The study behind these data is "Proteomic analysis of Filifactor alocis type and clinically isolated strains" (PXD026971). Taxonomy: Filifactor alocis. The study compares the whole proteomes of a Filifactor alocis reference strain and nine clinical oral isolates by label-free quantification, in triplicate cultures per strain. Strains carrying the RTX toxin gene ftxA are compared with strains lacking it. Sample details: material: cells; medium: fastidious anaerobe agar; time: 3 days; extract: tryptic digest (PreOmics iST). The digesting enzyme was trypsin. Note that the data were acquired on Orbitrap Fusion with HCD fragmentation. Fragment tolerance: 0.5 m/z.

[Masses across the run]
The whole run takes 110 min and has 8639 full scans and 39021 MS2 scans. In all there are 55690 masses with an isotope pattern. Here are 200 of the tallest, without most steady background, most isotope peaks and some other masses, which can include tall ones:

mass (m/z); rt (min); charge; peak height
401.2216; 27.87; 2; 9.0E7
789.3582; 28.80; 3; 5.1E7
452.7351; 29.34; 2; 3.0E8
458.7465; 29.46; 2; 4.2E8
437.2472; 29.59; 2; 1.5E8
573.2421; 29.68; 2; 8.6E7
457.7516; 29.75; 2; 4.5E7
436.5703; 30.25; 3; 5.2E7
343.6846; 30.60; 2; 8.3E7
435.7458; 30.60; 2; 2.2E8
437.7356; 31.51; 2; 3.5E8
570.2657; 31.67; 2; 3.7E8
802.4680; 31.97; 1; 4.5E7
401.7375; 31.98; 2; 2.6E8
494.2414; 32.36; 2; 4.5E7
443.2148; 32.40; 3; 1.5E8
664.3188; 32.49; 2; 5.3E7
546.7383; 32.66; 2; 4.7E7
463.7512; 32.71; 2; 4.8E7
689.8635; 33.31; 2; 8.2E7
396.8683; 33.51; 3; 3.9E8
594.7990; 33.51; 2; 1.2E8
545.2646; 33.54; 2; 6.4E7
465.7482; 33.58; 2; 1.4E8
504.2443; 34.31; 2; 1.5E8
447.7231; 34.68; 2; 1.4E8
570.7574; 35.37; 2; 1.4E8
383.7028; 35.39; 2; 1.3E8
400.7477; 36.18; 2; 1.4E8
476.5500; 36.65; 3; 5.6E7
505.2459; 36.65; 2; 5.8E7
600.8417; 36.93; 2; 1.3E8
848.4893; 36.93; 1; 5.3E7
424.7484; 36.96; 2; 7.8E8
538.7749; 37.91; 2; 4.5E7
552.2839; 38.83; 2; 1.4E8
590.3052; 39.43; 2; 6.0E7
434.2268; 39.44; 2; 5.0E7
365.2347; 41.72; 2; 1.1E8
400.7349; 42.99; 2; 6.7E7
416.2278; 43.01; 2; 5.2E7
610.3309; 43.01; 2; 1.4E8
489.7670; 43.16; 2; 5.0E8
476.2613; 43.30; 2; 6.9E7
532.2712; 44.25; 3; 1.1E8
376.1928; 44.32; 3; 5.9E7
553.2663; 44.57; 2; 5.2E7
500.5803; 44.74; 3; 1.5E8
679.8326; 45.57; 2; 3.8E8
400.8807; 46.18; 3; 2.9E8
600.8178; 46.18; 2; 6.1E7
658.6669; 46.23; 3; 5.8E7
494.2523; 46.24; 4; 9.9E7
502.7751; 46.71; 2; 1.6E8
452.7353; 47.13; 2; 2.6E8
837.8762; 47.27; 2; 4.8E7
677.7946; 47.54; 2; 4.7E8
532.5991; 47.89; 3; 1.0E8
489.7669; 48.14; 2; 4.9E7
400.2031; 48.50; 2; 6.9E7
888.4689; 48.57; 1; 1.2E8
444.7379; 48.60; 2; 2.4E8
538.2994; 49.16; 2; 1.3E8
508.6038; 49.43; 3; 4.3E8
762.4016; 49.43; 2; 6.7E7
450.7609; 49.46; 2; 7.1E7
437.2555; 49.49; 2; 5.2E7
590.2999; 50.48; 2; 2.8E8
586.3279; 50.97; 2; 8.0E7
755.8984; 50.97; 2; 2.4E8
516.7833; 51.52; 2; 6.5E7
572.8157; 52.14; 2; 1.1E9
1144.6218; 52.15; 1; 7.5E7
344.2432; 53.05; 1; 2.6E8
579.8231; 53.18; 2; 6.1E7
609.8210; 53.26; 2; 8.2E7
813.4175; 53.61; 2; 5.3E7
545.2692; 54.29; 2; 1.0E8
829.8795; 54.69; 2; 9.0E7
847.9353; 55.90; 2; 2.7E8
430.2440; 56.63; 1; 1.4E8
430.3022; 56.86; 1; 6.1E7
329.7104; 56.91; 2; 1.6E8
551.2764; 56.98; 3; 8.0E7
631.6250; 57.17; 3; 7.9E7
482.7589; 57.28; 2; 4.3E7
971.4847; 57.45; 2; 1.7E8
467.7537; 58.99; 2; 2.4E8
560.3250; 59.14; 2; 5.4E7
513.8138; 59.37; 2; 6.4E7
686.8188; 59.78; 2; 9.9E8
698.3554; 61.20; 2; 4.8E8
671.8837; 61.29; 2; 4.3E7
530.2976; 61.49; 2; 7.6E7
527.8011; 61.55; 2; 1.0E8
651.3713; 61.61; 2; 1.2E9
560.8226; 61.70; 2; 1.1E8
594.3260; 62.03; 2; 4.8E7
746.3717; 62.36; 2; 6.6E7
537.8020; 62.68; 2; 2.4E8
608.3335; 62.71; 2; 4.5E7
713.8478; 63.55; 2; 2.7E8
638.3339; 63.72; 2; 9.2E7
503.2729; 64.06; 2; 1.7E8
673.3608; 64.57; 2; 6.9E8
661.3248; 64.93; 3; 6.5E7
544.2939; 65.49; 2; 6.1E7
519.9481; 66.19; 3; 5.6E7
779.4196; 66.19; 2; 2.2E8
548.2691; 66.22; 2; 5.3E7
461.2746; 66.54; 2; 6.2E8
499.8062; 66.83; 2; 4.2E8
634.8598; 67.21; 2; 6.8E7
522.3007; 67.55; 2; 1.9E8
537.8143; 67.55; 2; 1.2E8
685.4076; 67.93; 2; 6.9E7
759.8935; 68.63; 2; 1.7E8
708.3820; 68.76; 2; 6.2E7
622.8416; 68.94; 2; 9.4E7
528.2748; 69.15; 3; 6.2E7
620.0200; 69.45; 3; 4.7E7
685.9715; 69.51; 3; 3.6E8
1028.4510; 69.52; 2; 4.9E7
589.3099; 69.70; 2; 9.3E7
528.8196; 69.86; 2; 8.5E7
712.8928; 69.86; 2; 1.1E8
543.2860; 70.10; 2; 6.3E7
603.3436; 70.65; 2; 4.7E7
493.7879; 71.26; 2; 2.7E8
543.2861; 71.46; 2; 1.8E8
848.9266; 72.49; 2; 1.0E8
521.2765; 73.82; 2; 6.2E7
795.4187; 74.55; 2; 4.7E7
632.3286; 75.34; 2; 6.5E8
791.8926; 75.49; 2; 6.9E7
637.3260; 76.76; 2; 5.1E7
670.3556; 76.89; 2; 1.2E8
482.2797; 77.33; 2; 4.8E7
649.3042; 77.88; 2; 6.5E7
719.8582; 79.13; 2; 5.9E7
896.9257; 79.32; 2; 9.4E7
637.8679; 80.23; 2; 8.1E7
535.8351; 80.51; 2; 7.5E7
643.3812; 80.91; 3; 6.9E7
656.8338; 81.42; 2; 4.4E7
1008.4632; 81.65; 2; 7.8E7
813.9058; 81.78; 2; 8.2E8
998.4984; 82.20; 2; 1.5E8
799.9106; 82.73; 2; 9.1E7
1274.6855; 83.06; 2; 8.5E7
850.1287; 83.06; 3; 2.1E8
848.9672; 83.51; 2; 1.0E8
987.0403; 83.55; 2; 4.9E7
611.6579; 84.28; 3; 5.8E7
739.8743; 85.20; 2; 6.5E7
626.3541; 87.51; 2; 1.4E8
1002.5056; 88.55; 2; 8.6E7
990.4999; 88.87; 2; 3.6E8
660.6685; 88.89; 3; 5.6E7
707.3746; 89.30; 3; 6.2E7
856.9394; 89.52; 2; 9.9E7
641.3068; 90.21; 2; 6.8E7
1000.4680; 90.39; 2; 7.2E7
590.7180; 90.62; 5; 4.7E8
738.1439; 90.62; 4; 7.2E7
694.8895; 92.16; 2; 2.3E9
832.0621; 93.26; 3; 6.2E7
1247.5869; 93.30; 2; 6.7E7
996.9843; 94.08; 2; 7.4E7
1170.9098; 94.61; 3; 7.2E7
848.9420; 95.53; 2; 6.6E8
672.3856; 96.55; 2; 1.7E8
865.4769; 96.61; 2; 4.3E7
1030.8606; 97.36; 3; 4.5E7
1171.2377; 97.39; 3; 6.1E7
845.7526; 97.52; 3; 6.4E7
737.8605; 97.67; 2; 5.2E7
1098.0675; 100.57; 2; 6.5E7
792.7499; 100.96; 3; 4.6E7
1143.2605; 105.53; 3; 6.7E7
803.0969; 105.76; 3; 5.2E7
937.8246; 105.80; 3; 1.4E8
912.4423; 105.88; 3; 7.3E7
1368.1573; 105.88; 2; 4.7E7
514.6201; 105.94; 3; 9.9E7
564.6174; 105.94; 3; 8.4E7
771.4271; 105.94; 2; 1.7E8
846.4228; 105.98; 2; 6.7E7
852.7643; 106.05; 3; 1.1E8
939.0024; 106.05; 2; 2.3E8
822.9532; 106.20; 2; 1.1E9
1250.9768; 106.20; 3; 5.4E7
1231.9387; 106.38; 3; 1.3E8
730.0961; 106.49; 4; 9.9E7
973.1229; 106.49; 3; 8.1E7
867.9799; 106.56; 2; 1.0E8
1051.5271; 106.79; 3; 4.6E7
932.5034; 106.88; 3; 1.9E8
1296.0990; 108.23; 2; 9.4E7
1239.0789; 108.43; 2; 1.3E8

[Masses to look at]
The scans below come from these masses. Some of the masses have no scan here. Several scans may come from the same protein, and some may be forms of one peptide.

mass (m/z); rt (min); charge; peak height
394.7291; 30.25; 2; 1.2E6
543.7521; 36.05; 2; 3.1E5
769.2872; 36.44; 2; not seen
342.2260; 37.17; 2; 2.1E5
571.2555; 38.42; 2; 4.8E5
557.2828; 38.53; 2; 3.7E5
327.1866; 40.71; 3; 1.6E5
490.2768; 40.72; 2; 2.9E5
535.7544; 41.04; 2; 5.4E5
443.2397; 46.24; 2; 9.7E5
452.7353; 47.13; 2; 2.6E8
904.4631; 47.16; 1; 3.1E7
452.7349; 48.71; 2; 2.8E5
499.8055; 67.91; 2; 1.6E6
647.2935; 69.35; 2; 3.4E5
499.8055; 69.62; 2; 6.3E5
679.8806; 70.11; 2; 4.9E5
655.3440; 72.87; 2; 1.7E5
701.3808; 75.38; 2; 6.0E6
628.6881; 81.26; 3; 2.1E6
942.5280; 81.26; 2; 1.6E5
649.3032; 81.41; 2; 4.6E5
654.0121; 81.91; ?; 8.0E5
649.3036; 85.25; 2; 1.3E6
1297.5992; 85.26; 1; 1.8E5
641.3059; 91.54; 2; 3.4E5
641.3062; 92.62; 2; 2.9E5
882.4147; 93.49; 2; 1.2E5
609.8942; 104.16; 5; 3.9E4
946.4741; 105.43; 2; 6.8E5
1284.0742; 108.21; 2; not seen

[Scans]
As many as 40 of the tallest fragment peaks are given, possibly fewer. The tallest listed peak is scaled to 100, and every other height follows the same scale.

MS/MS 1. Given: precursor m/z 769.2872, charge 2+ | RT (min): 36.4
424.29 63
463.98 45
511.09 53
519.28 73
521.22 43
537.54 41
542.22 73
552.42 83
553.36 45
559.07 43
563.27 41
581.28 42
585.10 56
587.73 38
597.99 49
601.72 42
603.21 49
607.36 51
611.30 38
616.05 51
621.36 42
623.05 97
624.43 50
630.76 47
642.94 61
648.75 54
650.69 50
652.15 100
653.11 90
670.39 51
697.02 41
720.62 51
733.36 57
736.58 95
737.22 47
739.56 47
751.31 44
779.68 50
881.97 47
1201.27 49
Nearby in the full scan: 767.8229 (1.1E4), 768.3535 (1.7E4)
Peak labels: nothing assigned
Call: not identified

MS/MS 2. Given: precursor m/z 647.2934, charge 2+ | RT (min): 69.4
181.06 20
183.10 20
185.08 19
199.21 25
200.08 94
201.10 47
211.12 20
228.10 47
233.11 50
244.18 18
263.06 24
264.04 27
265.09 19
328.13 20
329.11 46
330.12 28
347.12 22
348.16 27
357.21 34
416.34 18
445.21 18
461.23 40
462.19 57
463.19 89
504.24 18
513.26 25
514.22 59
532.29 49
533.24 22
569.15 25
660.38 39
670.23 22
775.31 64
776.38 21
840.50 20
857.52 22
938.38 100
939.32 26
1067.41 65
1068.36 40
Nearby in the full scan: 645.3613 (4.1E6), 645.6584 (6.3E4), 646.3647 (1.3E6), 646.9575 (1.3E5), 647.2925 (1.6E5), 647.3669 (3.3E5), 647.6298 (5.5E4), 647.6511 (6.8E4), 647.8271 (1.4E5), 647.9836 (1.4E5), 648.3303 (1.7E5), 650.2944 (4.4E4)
Peak labels: nothing assigned
Call: no reliable match

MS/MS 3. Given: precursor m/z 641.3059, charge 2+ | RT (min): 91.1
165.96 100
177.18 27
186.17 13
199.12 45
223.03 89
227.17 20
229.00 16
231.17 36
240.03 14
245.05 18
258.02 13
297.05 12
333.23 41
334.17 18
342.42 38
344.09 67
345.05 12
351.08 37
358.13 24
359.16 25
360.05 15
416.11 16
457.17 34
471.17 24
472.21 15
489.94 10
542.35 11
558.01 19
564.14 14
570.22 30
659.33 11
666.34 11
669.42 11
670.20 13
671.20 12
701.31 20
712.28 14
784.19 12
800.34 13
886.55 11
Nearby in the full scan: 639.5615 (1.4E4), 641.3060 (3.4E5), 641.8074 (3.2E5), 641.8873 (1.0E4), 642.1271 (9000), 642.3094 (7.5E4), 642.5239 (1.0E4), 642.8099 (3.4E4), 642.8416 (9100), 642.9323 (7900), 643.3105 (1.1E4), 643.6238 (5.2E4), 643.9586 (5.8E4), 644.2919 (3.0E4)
Peak labels: y1 (165.96) | a2 (199.12) | y2 (223.03) | b2 (227.17) | y3 (351.08) | b4 (471.17) | y5-NH3 (564.14) | b5 (570.22) | b6 (701.31) | y6 (712.28)
Call: ILDEVMTEQGF
Confidence: very high

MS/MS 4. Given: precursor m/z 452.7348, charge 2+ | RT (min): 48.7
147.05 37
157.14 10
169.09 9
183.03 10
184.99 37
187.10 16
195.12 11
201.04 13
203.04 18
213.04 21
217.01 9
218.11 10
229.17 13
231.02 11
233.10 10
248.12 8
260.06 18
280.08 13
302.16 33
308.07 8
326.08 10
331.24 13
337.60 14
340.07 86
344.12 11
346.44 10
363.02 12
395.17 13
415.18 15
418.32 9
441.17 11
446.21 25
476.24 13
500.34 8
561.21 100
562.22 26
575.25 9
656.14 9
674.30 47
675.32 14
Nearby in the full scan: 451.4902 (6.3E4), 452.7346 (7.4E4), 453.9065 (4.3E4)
Peak labels: y1 (147.05) | a2 (203.04) | b2-H2O (213.04) | b2 (231.02) | y2 (260.06) | b3-H2O (326.08) | y3 (331.24) | y6++ (337.60) | b3 (344.12) | b4-H2O (441.17) | y4 (446.21) | y5 (561.21) | y5 13C (562.22) | y6 (674.30) | y6 13C (675.32)
Call: ETLDDALK
Confidence: very high

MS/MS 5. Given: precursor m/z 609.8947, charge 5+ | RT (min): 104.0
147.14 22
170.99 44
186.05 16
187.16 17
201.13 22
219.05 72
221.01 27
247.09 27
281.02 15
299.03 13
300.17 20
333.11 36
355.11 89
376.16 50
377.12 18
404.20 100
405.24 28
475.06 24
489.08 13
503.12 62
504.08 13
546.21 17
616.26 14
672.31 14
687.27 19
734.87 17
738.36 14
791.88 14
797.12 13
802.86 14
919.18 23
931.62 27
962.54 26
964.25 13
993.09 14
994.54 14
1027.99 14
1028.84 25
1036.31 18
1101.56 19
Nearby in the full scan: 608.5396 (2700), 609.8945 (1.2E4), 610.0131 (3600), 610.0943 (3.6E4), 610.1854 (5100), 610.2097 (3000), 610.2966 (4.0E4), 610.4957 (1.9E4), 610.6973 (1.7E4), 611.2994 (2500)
Peak labels: nothing assigned
Call: unknown

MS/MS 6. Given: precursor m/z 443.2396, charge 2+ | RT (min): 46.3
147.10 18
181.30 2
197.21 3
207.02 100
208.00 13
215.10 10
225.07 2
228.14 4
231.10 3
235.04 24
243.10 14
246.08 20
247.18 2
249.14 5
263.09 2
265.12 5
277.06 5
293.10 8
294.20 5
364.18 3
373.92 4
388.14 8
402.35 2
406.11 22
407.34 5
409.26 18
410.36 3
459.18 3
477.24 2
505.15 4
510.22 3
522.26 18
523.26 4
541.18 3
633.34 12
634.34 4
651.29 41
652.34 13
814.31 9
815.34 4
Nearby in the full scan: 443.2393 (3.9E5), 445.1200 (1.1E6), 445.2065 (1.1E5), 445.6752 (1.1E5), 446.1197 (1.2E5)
Peak labels: y1 (147.10) | a2 (207.02) | y2-H2O (228.14) | b2 (235.04) | y2 (246.08) | b3 (364.18) | y3 (409.26) | y3 13C (410.36) | b4-H2O (459.18) | b4 (477.24) | y4-NH3 (505.15) | y4 (522.26) | y4 13C (523.26) | y5-H2O (633.34) | y5 (651.29) | y5 13C (652.34) | y6 (814.31) | y6 13C (815.34)
Call: AYEIYVK
Confidence: very high

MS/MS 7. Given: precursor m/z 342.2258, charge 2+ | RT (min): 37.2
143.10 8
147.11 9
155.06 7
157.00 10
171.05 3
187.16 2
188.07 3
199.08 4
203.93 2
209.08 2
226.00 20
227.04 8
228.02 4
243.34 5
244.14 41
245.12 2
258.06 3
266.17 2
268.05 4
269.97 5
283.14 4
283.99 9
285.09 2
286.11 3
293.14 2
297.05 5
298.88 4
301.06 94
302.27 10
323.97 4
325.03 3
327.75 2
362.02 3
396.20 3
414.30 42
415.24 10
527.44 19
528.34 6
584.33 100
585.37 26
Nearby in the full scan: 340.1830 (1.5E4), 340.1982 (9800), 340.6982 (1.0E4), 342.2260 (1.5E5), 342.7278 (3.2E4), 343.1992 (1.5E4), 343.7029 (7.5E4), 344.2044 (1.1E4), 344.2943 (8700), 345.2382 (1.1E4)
Peak labels: y1 (147.11) | b2 (157.00) | y2-H2O (226.00) | y2 (244.14) | y3-H2O (283.14) | y3 (301.06) | y4 (414.30) | y4 13C (415.24) | y5 (527.44) | y5 13C (528.34) | y6 (584.33) | y6 13C (585.37)
Call: VGIIGPK
Confidence: very high

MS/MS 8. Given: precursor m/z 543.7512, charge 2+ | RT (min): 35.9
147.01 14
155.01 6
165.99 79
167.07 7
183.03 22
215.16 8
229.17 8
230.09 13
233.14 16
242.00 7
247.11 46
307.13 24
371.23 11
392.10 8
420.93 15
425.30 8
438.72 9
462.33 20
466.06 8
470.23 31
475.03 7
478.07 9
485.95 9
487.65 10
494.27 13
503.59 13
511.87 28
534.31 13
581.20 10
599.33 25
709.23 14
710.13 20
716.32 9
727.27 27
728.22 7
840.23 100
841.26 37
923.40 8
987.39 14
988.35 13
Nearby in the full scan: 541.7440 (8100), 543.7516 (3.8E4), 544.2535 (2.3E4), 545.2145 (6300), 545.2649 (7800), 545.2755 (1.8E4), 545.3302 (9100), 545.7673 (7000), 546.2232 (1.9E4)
Peak labels: y1 (147.01) | b2-H2O (229.17) | b2-NH3 (230.09) | b2 (247.11) | y2 (307.13) | y6++ (420.93) | y3 (470.23) | y7++ (494.27) | y4-H2O (581.20) | y4 or b5-H2O (599.33) | y5-H2O (709.23) | y5 (727.27) | y5 13C (728.22) | y6 (840.23) | y6 13C (841.26) | b7-NH3 (923.40) | y7 (987.39)
Call: VM[+15.9949]IQEYC[+57.0215]K
Confidence: very high

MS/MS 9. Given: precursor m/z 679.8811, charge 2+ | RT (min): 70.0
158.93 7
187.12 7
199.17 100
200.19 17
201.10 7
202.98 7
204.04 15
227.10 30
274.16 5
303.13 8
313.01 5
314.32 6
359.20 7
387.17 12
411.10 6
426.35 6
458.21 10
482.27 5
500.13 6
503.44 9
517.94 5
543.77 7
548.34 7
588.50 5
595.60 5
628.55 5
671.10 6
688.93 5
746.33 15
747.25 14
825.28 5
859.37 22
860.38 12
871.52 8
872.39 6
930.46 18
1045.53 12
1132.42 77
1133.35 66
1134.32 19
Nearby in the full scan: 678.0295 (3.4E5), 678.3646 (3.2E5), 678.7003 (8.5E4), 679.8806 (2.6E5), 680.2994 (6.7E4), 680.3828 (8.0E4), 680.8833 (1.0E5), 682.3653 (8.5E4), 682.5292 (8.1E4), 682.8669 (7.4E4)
Peak labels: y2-NH3 (187.12) | a2 (199.17) | y2 (204.04) | b2 (227.10) | y3 (303.13) | b3 (314.32) | b4-H2O (411.10) | b5-H2O (482.27) | b5 (500.13) | y5 (503.44) | y7 (746.33) | y8 (859.37) | y8 13C (860.38) | y9 (930.46) | y10 (1045.53) | y11 (1132.42) | y11 13C (1133.35)
Call: LISDAINESLVGK
Confidence: very high

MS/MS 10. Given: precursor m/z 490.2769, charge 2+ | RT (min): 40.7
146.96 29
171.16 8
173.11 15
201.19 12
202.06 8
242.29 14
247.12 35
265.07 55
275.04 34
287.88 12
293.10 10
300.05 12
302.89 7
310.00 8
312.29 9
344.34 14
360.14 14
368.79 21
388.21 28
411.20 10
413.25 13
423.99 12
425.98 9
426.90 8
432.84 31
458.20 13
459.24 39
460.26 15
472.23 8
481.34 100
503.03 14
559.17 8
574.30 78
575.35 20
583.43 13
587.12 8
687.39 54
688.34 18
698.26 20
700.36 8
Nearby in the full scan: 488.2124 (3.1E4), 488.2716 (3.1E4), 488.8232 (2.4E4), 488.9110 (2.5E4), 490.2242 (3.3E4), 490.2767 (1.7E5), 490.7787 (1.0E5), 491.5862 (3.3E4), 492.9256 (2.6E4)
Peak labels: y1 (146.96) | a2 (265.07) | y2 or b2-H2O (275.04) | y5++ (287.88) | b2 (293.10) | y6++ (344.34) | y3 (388.21) | y4 (459.24) | y4 13C (460.26) | p-H2O++ (481.34) | y5 (574.30) | y5 13C (575.35) | y6 (687.39) | y6 13C (688.34)
Call: EYLDALKK
Confidence: very high

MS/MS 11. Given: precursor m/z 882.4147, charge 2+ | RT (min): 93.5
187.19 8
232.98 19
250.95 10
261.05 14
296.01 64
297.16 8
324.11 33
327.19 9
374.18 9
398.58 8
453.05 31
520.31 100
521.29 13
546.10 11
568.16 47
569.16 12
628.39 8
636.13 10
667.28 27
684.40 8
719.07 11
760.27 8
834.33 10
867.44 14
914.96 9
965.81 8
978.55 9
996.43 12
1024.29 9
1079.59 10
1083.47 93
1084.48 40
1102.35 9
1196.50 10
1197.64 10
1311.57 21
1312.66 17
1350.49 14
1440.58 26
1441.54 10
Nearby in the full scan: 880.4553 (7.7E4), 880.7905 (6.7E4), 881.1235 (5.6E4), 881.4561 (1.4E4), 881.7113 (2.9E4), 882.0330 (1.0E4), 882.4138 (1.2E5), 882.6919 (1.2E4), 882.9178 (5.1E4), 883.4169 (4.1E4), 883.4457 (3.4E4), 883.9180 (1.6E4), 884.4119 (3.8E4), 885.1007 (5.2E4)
Peak labels: a2 (296.01) | b2 (324.11) | b3 (453.05) | y4 (520.31) | y4 13C (521.29) | b4 (568.16) | b4 13C (569.16) | y5 (667.28) | y7 (867.44) | y8 (996.43) | y9 (1083.47) | y9 13C (1084.48) | y10 (1196.50) | y11 (1311.57) | y11 13C (1312.66) | y12 (1440.58) | y12 13C (1441.54)
Call: C[+57.0215]YEDISESLFPYIK
Confidence: very high

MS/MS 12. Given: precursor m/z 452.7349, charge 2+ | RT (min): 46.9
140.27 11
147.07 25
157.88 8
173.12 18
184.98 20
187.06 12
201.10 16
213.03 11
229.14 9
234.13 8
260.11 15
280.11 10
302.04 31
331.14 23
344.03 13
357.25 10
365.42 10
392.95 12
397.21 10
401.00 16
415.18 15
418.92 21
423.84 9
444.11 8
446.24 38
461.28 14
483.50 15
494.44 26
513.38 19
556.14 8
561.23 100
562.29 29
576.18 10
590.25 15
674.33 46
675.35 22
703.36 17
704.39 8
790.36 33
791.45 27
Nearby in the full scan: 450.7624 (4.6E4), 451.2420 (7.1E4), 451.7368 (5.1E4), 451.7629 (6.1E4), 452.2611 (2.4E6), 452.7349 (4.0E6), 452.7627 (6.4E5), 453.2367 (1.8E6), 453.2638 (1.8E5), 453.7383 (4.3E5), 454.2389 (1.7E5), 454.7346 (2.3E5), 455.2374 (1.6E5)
Same precursor as scan 4, but 2 min earlier. The peaks in common include scan 4's b3, y1, y2, y3, y4, y5 and y6.
Peak labels: y1 (147.07) | b2-H2O (213.03) | y2 (260.11) | y3 (331.14) | b3 (344.03) | y4 (446.24) | b5-H2O (556.14) | y5 (561.23) | y5 13C (562.29) | y6 (674.33) | y6 13C (675.35)
Call: ETLDDALK
Confidence: very high

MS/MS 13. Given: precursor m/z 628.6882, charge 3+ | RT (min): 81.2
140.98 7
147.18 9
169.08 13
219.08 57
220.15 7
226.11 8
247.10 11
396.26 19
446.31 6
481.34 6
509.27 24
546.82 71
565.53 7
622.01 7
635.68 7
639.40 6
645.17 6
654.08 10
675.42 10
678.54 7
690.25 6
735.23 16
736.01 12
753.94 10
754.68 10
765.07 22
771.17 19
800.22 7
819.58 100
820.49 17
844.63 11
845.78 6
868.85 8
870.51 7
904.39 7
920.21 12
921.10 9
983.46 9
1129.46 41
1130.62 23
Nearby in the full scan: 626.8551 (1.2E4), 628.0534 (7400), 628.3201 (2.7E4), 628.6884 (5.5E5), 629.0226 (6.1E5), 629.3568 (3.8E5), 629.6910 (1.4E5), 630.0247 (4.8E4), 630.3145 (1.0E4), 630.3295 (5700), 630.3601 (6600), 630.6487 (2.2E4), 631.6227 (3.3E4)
Peak labels: y1 (147.18) | a2 (219.08) | b2 (247.10) | y4 (446.31) | y10++ (565.53) | y11++ (622.01) | y13++ (735.23) | y14++ (771.17) | y15++ (819.58) | y16++ (868.85) | y8 (904.39) | y10 (1129.46) | y10 13C (1130.62)
Call: FVPALNIPKETLDDALK
Confidence: very high

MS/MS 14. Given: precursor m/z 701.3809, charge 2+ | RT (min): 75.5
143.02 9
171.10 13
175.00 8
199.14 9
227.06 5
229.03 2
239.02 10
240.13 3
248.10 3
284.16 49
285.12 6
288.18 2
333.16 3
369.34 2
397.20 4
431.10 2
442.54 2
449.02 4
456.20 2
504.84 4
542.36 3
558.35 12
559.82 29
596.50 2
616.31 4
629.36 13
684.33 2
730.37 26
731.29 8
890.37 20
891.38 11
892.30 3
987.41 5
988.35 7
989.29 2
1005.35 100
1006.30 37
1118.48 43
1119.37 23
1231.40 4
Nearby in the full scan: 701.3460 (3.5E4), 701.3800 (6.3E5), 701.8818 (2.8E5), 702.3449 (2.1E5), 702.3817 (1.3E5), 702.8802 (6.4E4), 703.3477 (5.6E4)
Peak labels: a2 (143.02) | b2 (171.10) | y1 (175.00) | b3 (284.16) | y2 (288.18) | b4 (397.20) | y5 (558.35) | y10++ (559.82) | y11++ (616.31) | y6 (629.36) | y7 (730.37) | y7 13C (731.29) | y8 (890.37) | y8 13C (891.38) | y9-NH3 (988.35) | y9-NH3 13C (989.29) | y9 (1005.35) | y9 13C (1006.30) | y10 (1118.48) | y10 13C (1119.37)
Call: GLILN[+0.9840]C[+57.0215]TAGNVLR
Confidence: very high

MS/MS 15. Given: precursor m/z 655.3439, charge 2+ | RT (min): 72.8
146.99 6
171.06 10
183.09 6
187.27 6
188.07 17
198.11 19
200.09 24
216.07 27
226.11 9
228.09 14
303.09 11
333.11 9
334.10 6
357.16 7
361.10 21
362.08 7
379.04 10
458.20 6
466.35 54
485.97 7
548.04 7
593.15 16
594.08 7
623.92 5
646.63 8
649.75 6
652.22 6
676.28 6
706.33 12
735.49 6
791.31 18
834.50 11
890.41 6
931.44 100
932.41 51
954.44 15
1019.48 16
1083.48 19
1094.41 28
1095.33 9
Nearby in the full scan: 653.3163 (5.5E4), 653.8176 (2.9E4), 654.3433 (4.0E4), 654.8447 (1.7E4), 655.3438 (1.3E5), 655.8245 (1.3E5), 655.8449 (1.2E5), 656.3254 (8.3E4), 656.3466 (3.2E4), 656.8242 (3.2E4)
Peak labels: y1 (146.99) | a2 (188.07) | b2-H2O (198.11) | b2 (216.07) | b3-H2O (361.10) | b3 (379.04) | b4-H2O (458.20) | y8++ (466.35) | y5 (593.15) | y5 13C (594.08) | y6 (706.33) | y7 (834.50) | y8 (931.44) | y8 13C (932.41) | y9 (1094.41) | y9 13C (1095.33)
Call: NTYPQLFGLEK
Confidence: very high

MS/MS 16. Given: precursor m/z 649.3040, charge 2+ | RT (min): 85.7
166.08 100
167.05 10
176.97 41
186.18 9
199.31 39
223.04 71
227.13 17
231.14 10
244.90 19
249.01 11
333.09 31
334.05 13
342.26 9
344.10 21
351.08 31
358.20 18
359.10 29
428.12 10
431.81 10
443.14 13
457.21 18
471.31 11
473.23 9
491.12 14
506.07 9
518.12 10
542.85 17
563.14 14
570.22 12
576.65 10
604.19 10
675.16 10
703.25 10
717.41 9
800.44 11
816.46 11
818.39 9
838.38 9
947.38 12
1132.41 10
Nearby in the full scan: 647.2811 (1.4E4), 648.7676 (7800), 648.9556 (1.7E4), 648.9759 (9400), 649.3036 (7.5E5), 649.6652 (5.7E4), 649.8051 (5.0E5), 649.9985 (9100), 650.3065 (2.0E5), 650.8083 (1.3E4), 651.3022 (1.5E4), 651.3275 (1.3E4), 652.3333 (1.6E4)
Against scan 3, the neutral mass is about 16.00 Da heavier. Shared peaks include scan 3's b2, b4, b5, y1, y2 and y3. Shifted by that mass: that scan's b6 to 717.41.
Peak labels: y1 (166.08) | a2 (199.31) | y2 (223.04) | b2 (227.13) | y3-H2O (333.09) | b3 (342.26) | y3 (351.08) | a4 (443.14) | b4 (471.31) | b5 (570.22) | b6 (717.41) | b7 (818.39) | b8 (947.38) | b10 (1132.41)
Call: ILDEVM[+15.9949]TEQGF
Confidence: very high

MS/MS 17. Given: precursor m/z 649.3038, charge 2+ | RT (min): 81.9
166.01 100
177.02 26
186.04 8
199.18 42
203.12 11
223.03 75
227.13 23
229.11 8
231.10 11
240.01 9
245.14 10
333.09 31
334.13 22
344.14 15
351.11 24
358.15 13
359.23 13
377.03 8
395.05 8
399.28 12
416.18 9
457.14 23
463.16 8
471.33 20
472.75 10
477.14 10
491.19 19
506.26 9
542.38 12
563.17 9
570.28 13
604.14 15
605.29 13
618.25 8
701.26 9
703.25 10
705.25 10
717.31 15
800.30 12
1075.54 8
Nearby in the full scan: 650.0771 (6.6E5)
Same precursor as scan 16, but 4 min earlier. Recurring here: scan 16's b2, b4, b5, b6, y1, y2 and y3.
Peak labels: y1 (166.01) | a2 (199.18) | y2 (223.03) | b2 (227.13) | y3-H2O (333.09) | y3 (351.11) | y4-NH3 (463.16) | b4 (471.33) | y5-H2O (563.17) | b5 (570.28) | b6 (717.31) | b7-H2O (800.30) | b9 (1075.54)
Call: ILDEVM[+15.9949]TEQGF
Confidence: very high

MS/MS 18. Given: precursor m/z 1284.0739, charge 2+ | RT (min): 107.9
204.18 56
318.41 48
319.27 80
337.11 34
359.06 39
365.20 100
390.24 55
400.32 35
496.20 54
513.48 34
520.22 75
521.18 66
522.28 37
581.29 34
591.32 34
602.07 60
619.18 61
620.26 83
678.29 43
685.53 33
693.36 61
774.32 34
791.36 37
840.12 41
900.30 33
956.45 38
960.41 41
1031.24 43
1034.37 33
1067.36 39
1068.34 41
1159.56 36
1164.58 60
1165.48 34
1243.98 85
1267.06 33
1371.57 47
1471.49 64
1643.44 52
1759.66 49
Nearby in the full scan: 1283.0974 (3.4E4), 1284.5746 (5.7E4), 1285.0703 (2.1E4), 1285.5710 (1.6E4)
Peak labels: nothing assigned
Call: not identified

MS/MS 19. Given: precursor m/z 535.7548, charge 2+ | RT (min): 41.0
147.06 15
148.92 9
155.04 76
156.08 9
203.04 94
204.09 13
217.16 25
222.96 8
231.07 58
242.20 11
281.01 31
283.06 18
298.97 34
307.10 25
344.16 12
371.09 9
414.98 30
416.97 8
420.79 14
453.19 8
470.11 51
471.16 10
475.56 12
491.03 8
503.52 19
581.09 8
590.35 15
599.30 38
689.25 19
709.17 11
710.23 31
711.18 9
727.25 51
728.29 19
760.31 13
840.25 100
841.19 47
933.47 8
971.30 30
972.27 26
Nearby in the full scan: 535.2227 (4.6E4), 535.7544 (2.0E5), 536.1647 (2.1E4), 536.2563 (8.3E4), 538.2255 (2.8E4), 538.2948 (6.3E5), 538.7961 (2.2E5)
Compared with scan 8, the neutral mass is about 15.99 Da lighter. Shared peaks include that scan's y1, y2, y3, y5, y6 and y6++. Shifted by that mass: scan 8's b2 to 231.07, y7 to 971.30.
Peak labels: y1 (147.06) | a2 (203.04) | b2 (231.07) | y2 (307.10) | b3 (344.16) | y6++ (420.79) | y3-NH3 (453.19) | y3 (470.11) | y3 13C (471.16) | y4-H2O (581.09) | y4 (599.30) | y5-H2O (709.17) | y5-NH3 (710.23) | y5-NH3 13C (711.18) | y5 (727.25) | y5 13C (728.29) | y6 (840.25) | y6 13C (841.19) | y7 (971.30)
Call: VMIQEYC[+57.0215]K
Confidence: very high

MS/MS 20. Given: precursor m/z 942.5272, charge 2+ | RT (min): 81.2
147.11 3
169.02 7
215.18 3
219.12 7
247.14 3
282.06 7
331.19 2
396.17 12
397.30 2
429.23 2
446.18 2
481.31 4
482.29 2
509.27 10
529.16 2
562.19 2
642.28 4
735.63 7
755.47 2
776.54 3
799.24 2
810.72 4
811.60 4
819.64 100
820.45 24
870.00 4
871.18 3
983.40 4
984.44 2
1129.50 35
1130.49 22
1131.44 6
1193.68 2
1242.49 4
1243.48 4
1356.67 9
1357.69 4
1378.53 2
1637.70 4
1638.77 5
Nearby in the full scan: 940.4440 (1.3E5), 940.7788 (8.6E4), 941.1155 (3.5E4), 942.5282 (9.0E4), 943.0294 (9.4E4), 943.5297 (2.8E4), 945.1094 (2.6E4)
Same neutral mass as scan 13, in a different charge state and at about the same time. Recurring here: scan 13's b2, y1, y4, y10, y13++ and y15++.
Peak labels: y1 (147.11) | a2 (219.12) | b2 (247.14) | y3 (331.19) | y4-NH3 (429.23) | y4 (446.18) | b6 (642.28) | y13++ (735.63) | b7 (755.47) | y15++ (819.64) | y10 (1129.50) | y10 13C (1130.49) | b11-NH3 (1193.68) | y11 (1242.49) | y12 (1356.67) | y12 13C (1357.69) | y15 (1637.70)
Call: FVPALNIPKETLDDALK
Confidence: very high

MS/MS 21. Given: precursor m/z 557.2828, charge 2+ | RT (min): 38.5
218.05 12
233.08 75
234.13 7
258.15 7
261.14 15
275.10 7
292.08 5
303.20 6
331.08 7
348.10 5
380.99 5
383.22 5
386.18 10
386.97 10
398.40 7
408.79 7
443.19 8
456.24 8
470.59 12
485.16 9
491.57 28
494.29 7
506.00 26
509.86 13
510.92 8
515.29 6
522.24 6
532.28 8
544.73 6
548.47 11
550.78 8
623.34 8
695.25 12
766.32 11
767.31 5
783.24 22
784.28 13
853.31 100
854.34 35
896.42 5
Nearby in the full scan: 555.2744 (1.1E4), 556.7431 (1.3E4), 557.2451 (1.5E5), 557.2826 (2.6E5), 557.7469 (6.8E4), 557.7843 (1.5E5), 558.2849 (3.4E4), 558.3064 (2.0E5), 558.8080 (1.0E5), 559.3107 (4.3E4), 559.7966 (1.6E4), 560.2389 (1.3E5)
Peak labels: a2 (233.08) | b2 (261.14) | y2 (275.10) | b3-NH3 (331.08) | b3 (348.10) | y3-H2O (386.18) | y4-NH3 (515.29) | y4 (532.28) | p-H2O++ (548.47) | y5 (695.25) | y6 (766.32) | y6 13C (767.31) | y7 (853.31) | y7 13C (854.34)
Call: FISAYQEQK
Confidence: very high

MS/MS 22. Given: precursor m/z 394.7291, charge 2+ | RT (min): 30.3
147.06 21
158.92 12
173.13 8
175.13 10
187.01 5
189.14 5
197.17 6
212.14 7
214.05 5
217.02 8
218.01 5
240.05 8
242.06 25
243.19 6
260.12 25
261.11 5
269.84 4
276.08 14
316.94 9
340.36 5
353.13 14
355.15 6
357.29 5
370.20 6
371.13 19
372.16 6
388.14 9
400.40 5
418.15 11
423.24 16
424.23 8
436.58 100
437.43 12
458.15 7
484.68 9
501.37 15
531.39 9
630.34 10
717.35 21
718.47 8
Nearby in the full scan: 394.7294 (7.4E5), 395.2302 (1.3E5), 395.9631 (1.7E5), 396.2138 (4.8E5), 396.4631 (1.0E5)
Peak labels: y1 (147.06) | b2 (158.92) | y2-H2O (242.06) | y2 (260.12) | y3-H2O (370.20) | y3-NH3 (371.13) | y3-NH3 13C (372.16) | y3 (388.14) | y4 (501.37) | y5 (630.34) | y6 (717.35) | y6 13C (718.47)
Call: ASELQIK
Confidence: very high

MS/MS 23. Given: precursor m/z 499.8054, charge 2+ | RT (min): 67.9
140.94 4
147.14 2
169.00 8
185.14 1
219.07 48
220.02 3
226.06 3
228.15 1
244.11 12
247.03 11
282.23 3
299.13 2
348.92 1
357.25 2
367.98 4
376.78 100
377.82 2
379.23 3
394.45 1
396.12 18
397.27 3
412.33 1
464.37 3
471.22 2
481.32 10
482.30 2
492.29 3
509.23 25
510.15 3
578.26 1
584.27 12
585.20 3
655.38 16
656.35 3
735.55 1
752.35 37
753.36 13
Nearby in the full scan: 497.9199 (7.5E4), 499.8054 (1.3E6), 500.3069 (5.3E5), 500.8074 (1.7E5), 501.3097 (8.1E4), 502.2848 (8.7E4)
Compared with scan 20, this peptide measures about 885.44 Da lighter. Shared peaks include scan 20's b2 and y1. Shifted by that mass, divided by the ion's charge: that scan's y10 to 244.11 (y2 here), y11 to 357.25 (y3 here), y12 to 471.22 (y4 here), y15 to 752.35 (y7 here), y15++ to 376.78 (y7++ here).
Peak labels: y1 (147.14) | a2 (219.07) | y2-H2O (226.06) | y2 (244.11) | b2 (247.03) | y3 (357.25) | y7++ (376.78) | y4 (471.22) | y5 (584.27) | y5 13C (585.20) | y6 (655.38) | y6 13C (656.35) | y7 (752.35) | y7 13C (753.36)
Call: FVPALNIPK
Confidence: very high

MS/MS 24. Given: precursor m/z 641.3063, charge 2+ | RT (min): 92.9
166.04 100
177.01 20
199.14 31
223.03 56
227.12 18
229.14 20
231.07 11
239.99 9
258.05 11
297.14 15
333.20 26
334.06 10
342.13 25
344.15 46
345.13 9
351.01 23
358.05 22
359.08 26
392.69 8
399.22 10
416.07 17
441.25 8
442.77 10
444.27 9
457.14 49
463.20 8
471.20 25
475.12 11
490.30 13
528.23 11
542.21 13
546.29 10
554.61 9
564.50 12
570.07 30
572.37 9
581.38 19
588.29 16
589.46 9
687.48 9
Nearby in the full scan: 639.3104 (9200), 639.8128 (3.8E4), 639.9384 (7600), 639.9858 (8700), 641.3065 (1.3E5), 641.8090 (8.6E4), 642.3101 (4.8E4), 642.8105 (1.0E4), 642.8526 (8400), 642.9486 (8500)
Same precursor as scan 3, but 2 min later. The peaks in common include that scan's b2, b4, y1, y2 and y3.
Peak labels: y1 (166.04) | a2 (199.14) | y2 (223.03) | b2 (227.12) | b3 (342.13) | y3 (351.01) | b4 (471.20)
Call: ILDEVMTEQGF
Confidence: very high

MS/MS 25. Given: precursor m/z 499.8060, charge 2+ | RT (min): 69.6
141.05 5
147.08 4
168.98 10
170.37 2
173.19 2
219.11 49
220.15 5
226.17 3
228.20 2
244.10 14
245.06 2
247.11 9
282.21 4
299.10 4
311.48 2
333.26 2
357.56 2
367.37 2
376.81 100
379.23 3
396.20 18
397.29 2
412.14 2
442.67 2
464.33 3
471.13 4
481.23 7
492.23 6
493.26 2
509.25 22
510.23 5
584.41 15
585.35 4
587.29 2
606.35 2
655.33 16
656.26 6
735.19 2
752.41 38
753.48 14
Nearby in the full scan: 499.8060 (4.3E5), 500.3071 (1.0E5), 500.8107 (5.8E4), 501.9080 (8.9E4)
The same precursor as scan 23, but 2 min later. Recurring here: that scan's b2, y1, y2, y4, y5, y6, y7 and y7++.
Peak labels: y1 (147.08) | a2 (219.11) | y2-H2O (226.17) | y2 (244.10) | b2 (247.11) | y7++ (376.81) | y4 (471.13) | y5 (584.41) | y5 13C (585.35) | y6 (655.33) | y6 13C (656.26) | y7 (752.41) | y7 13C (753.48)
Call: FVPALNIPK
Confidence: very high

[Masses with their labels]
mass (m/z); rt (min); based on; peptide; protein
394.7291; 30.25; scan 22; ASELQIK; Co-chaperone DjlA N-terminal domain-containing protein (D6GTW6)
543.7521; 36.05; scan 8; VM[+15.9949]IQEYC[+57.0215]K; Co-chaperone DjlA N-terminal domain-containing protein (D6GTW6)
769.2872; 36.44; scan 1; unknown; -
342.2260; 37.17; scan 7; VGIIGPK; hrcA
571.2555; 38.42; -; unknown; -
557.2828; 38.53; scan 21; FISAYQEQK; Farnesyl diphosphate synthase (D6GSF3)
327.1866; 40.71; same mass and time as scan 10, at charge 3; EYLDALKK; Co-chaperone DjlA N-terminal domain-containing protein (D6GTW6)
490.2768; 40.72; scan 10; EYLDALKK; Co-chaperone DjlA N-terminal domain-containing protein (D6GTW6)
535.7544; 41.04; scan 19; VMIQEYC[+57.0215]K; Co-chaperone DjlA N-terminal domain-containing protein (D6GTW6)
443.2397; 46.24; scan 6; AYEIYVK; hrcA
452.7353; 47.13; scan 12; ETLDDALK; argD
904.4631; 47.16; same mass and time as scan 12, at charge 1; ETLDDALK; argD
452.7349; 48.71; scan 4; ETLDDALK; argD
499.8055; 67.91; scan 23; FVPALNIPK; argD
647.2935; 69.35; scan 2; unknown; -
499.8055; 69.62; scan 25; FVPALNIPK; argD
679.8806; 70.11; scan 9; LISDAINESLVGK; hrcA
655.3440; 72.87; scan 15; NTYPQLFGLEK; Farnesyl diphosphate synthase (D6GSF3)
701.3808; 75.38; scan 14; GLILN[+0.9840]C[+57.0215]TAGNVLR; argD
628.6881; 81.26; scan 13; FVPALNIPKETLDDALK; argD
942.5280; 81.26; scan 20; FVPALNIPKETLDDALK; argD
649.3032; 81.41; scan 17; ILDEVM[+15.9949]TEQGF; argD
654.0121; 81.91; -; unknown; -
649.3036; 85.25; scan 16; ILDEVM[+15.9949]TEQGF; argD
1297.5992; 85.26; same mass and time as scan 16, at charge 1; ILDEVM[+15.9949]TEQGF; argD
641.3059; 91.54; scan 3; ILDEVMTEQGF; argD
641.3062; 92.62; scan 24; ILDEVMTEQGF; argD
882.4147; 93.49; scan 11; C[+57.0215]YEDISESLFPYIK; hrcA
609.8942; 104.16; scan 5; unknown; -
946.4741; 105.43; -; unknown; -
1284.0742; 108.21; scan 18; unknown; -

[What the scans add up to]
- Scans 3, 4, 12, 13, 14, 16, 17, 20, 23, 24 and 25: 5 peptides of Acetylornithine aminotransferase (argD, D6GTY0). These scans cover residues 364-404 of its 404 residues.
- Scans 6, 7, 9 and 11: 4 peptides of Heat-inducible transcription repressor HrcA (hrcA, D6GR85). These scans cover residues 73-79, 180-206 and 316-322 of its 347 residues.
- Scans 8, 10, 19 and 22: 3 peptides of Co-chaperone DjlA N-terminal domain-containing protein (HMPREF0389_01556, D6GTW6). These scans cover residues 34-41, 65-71 and 119-126 of its 132 residues.
- Scans 15 and 21: 2 peptides of Farnesyl diphosphate synthase (HMPREF0389_00511, D6GSF3). These scans cover residues 5-13 and 248-258 of its 296 residues.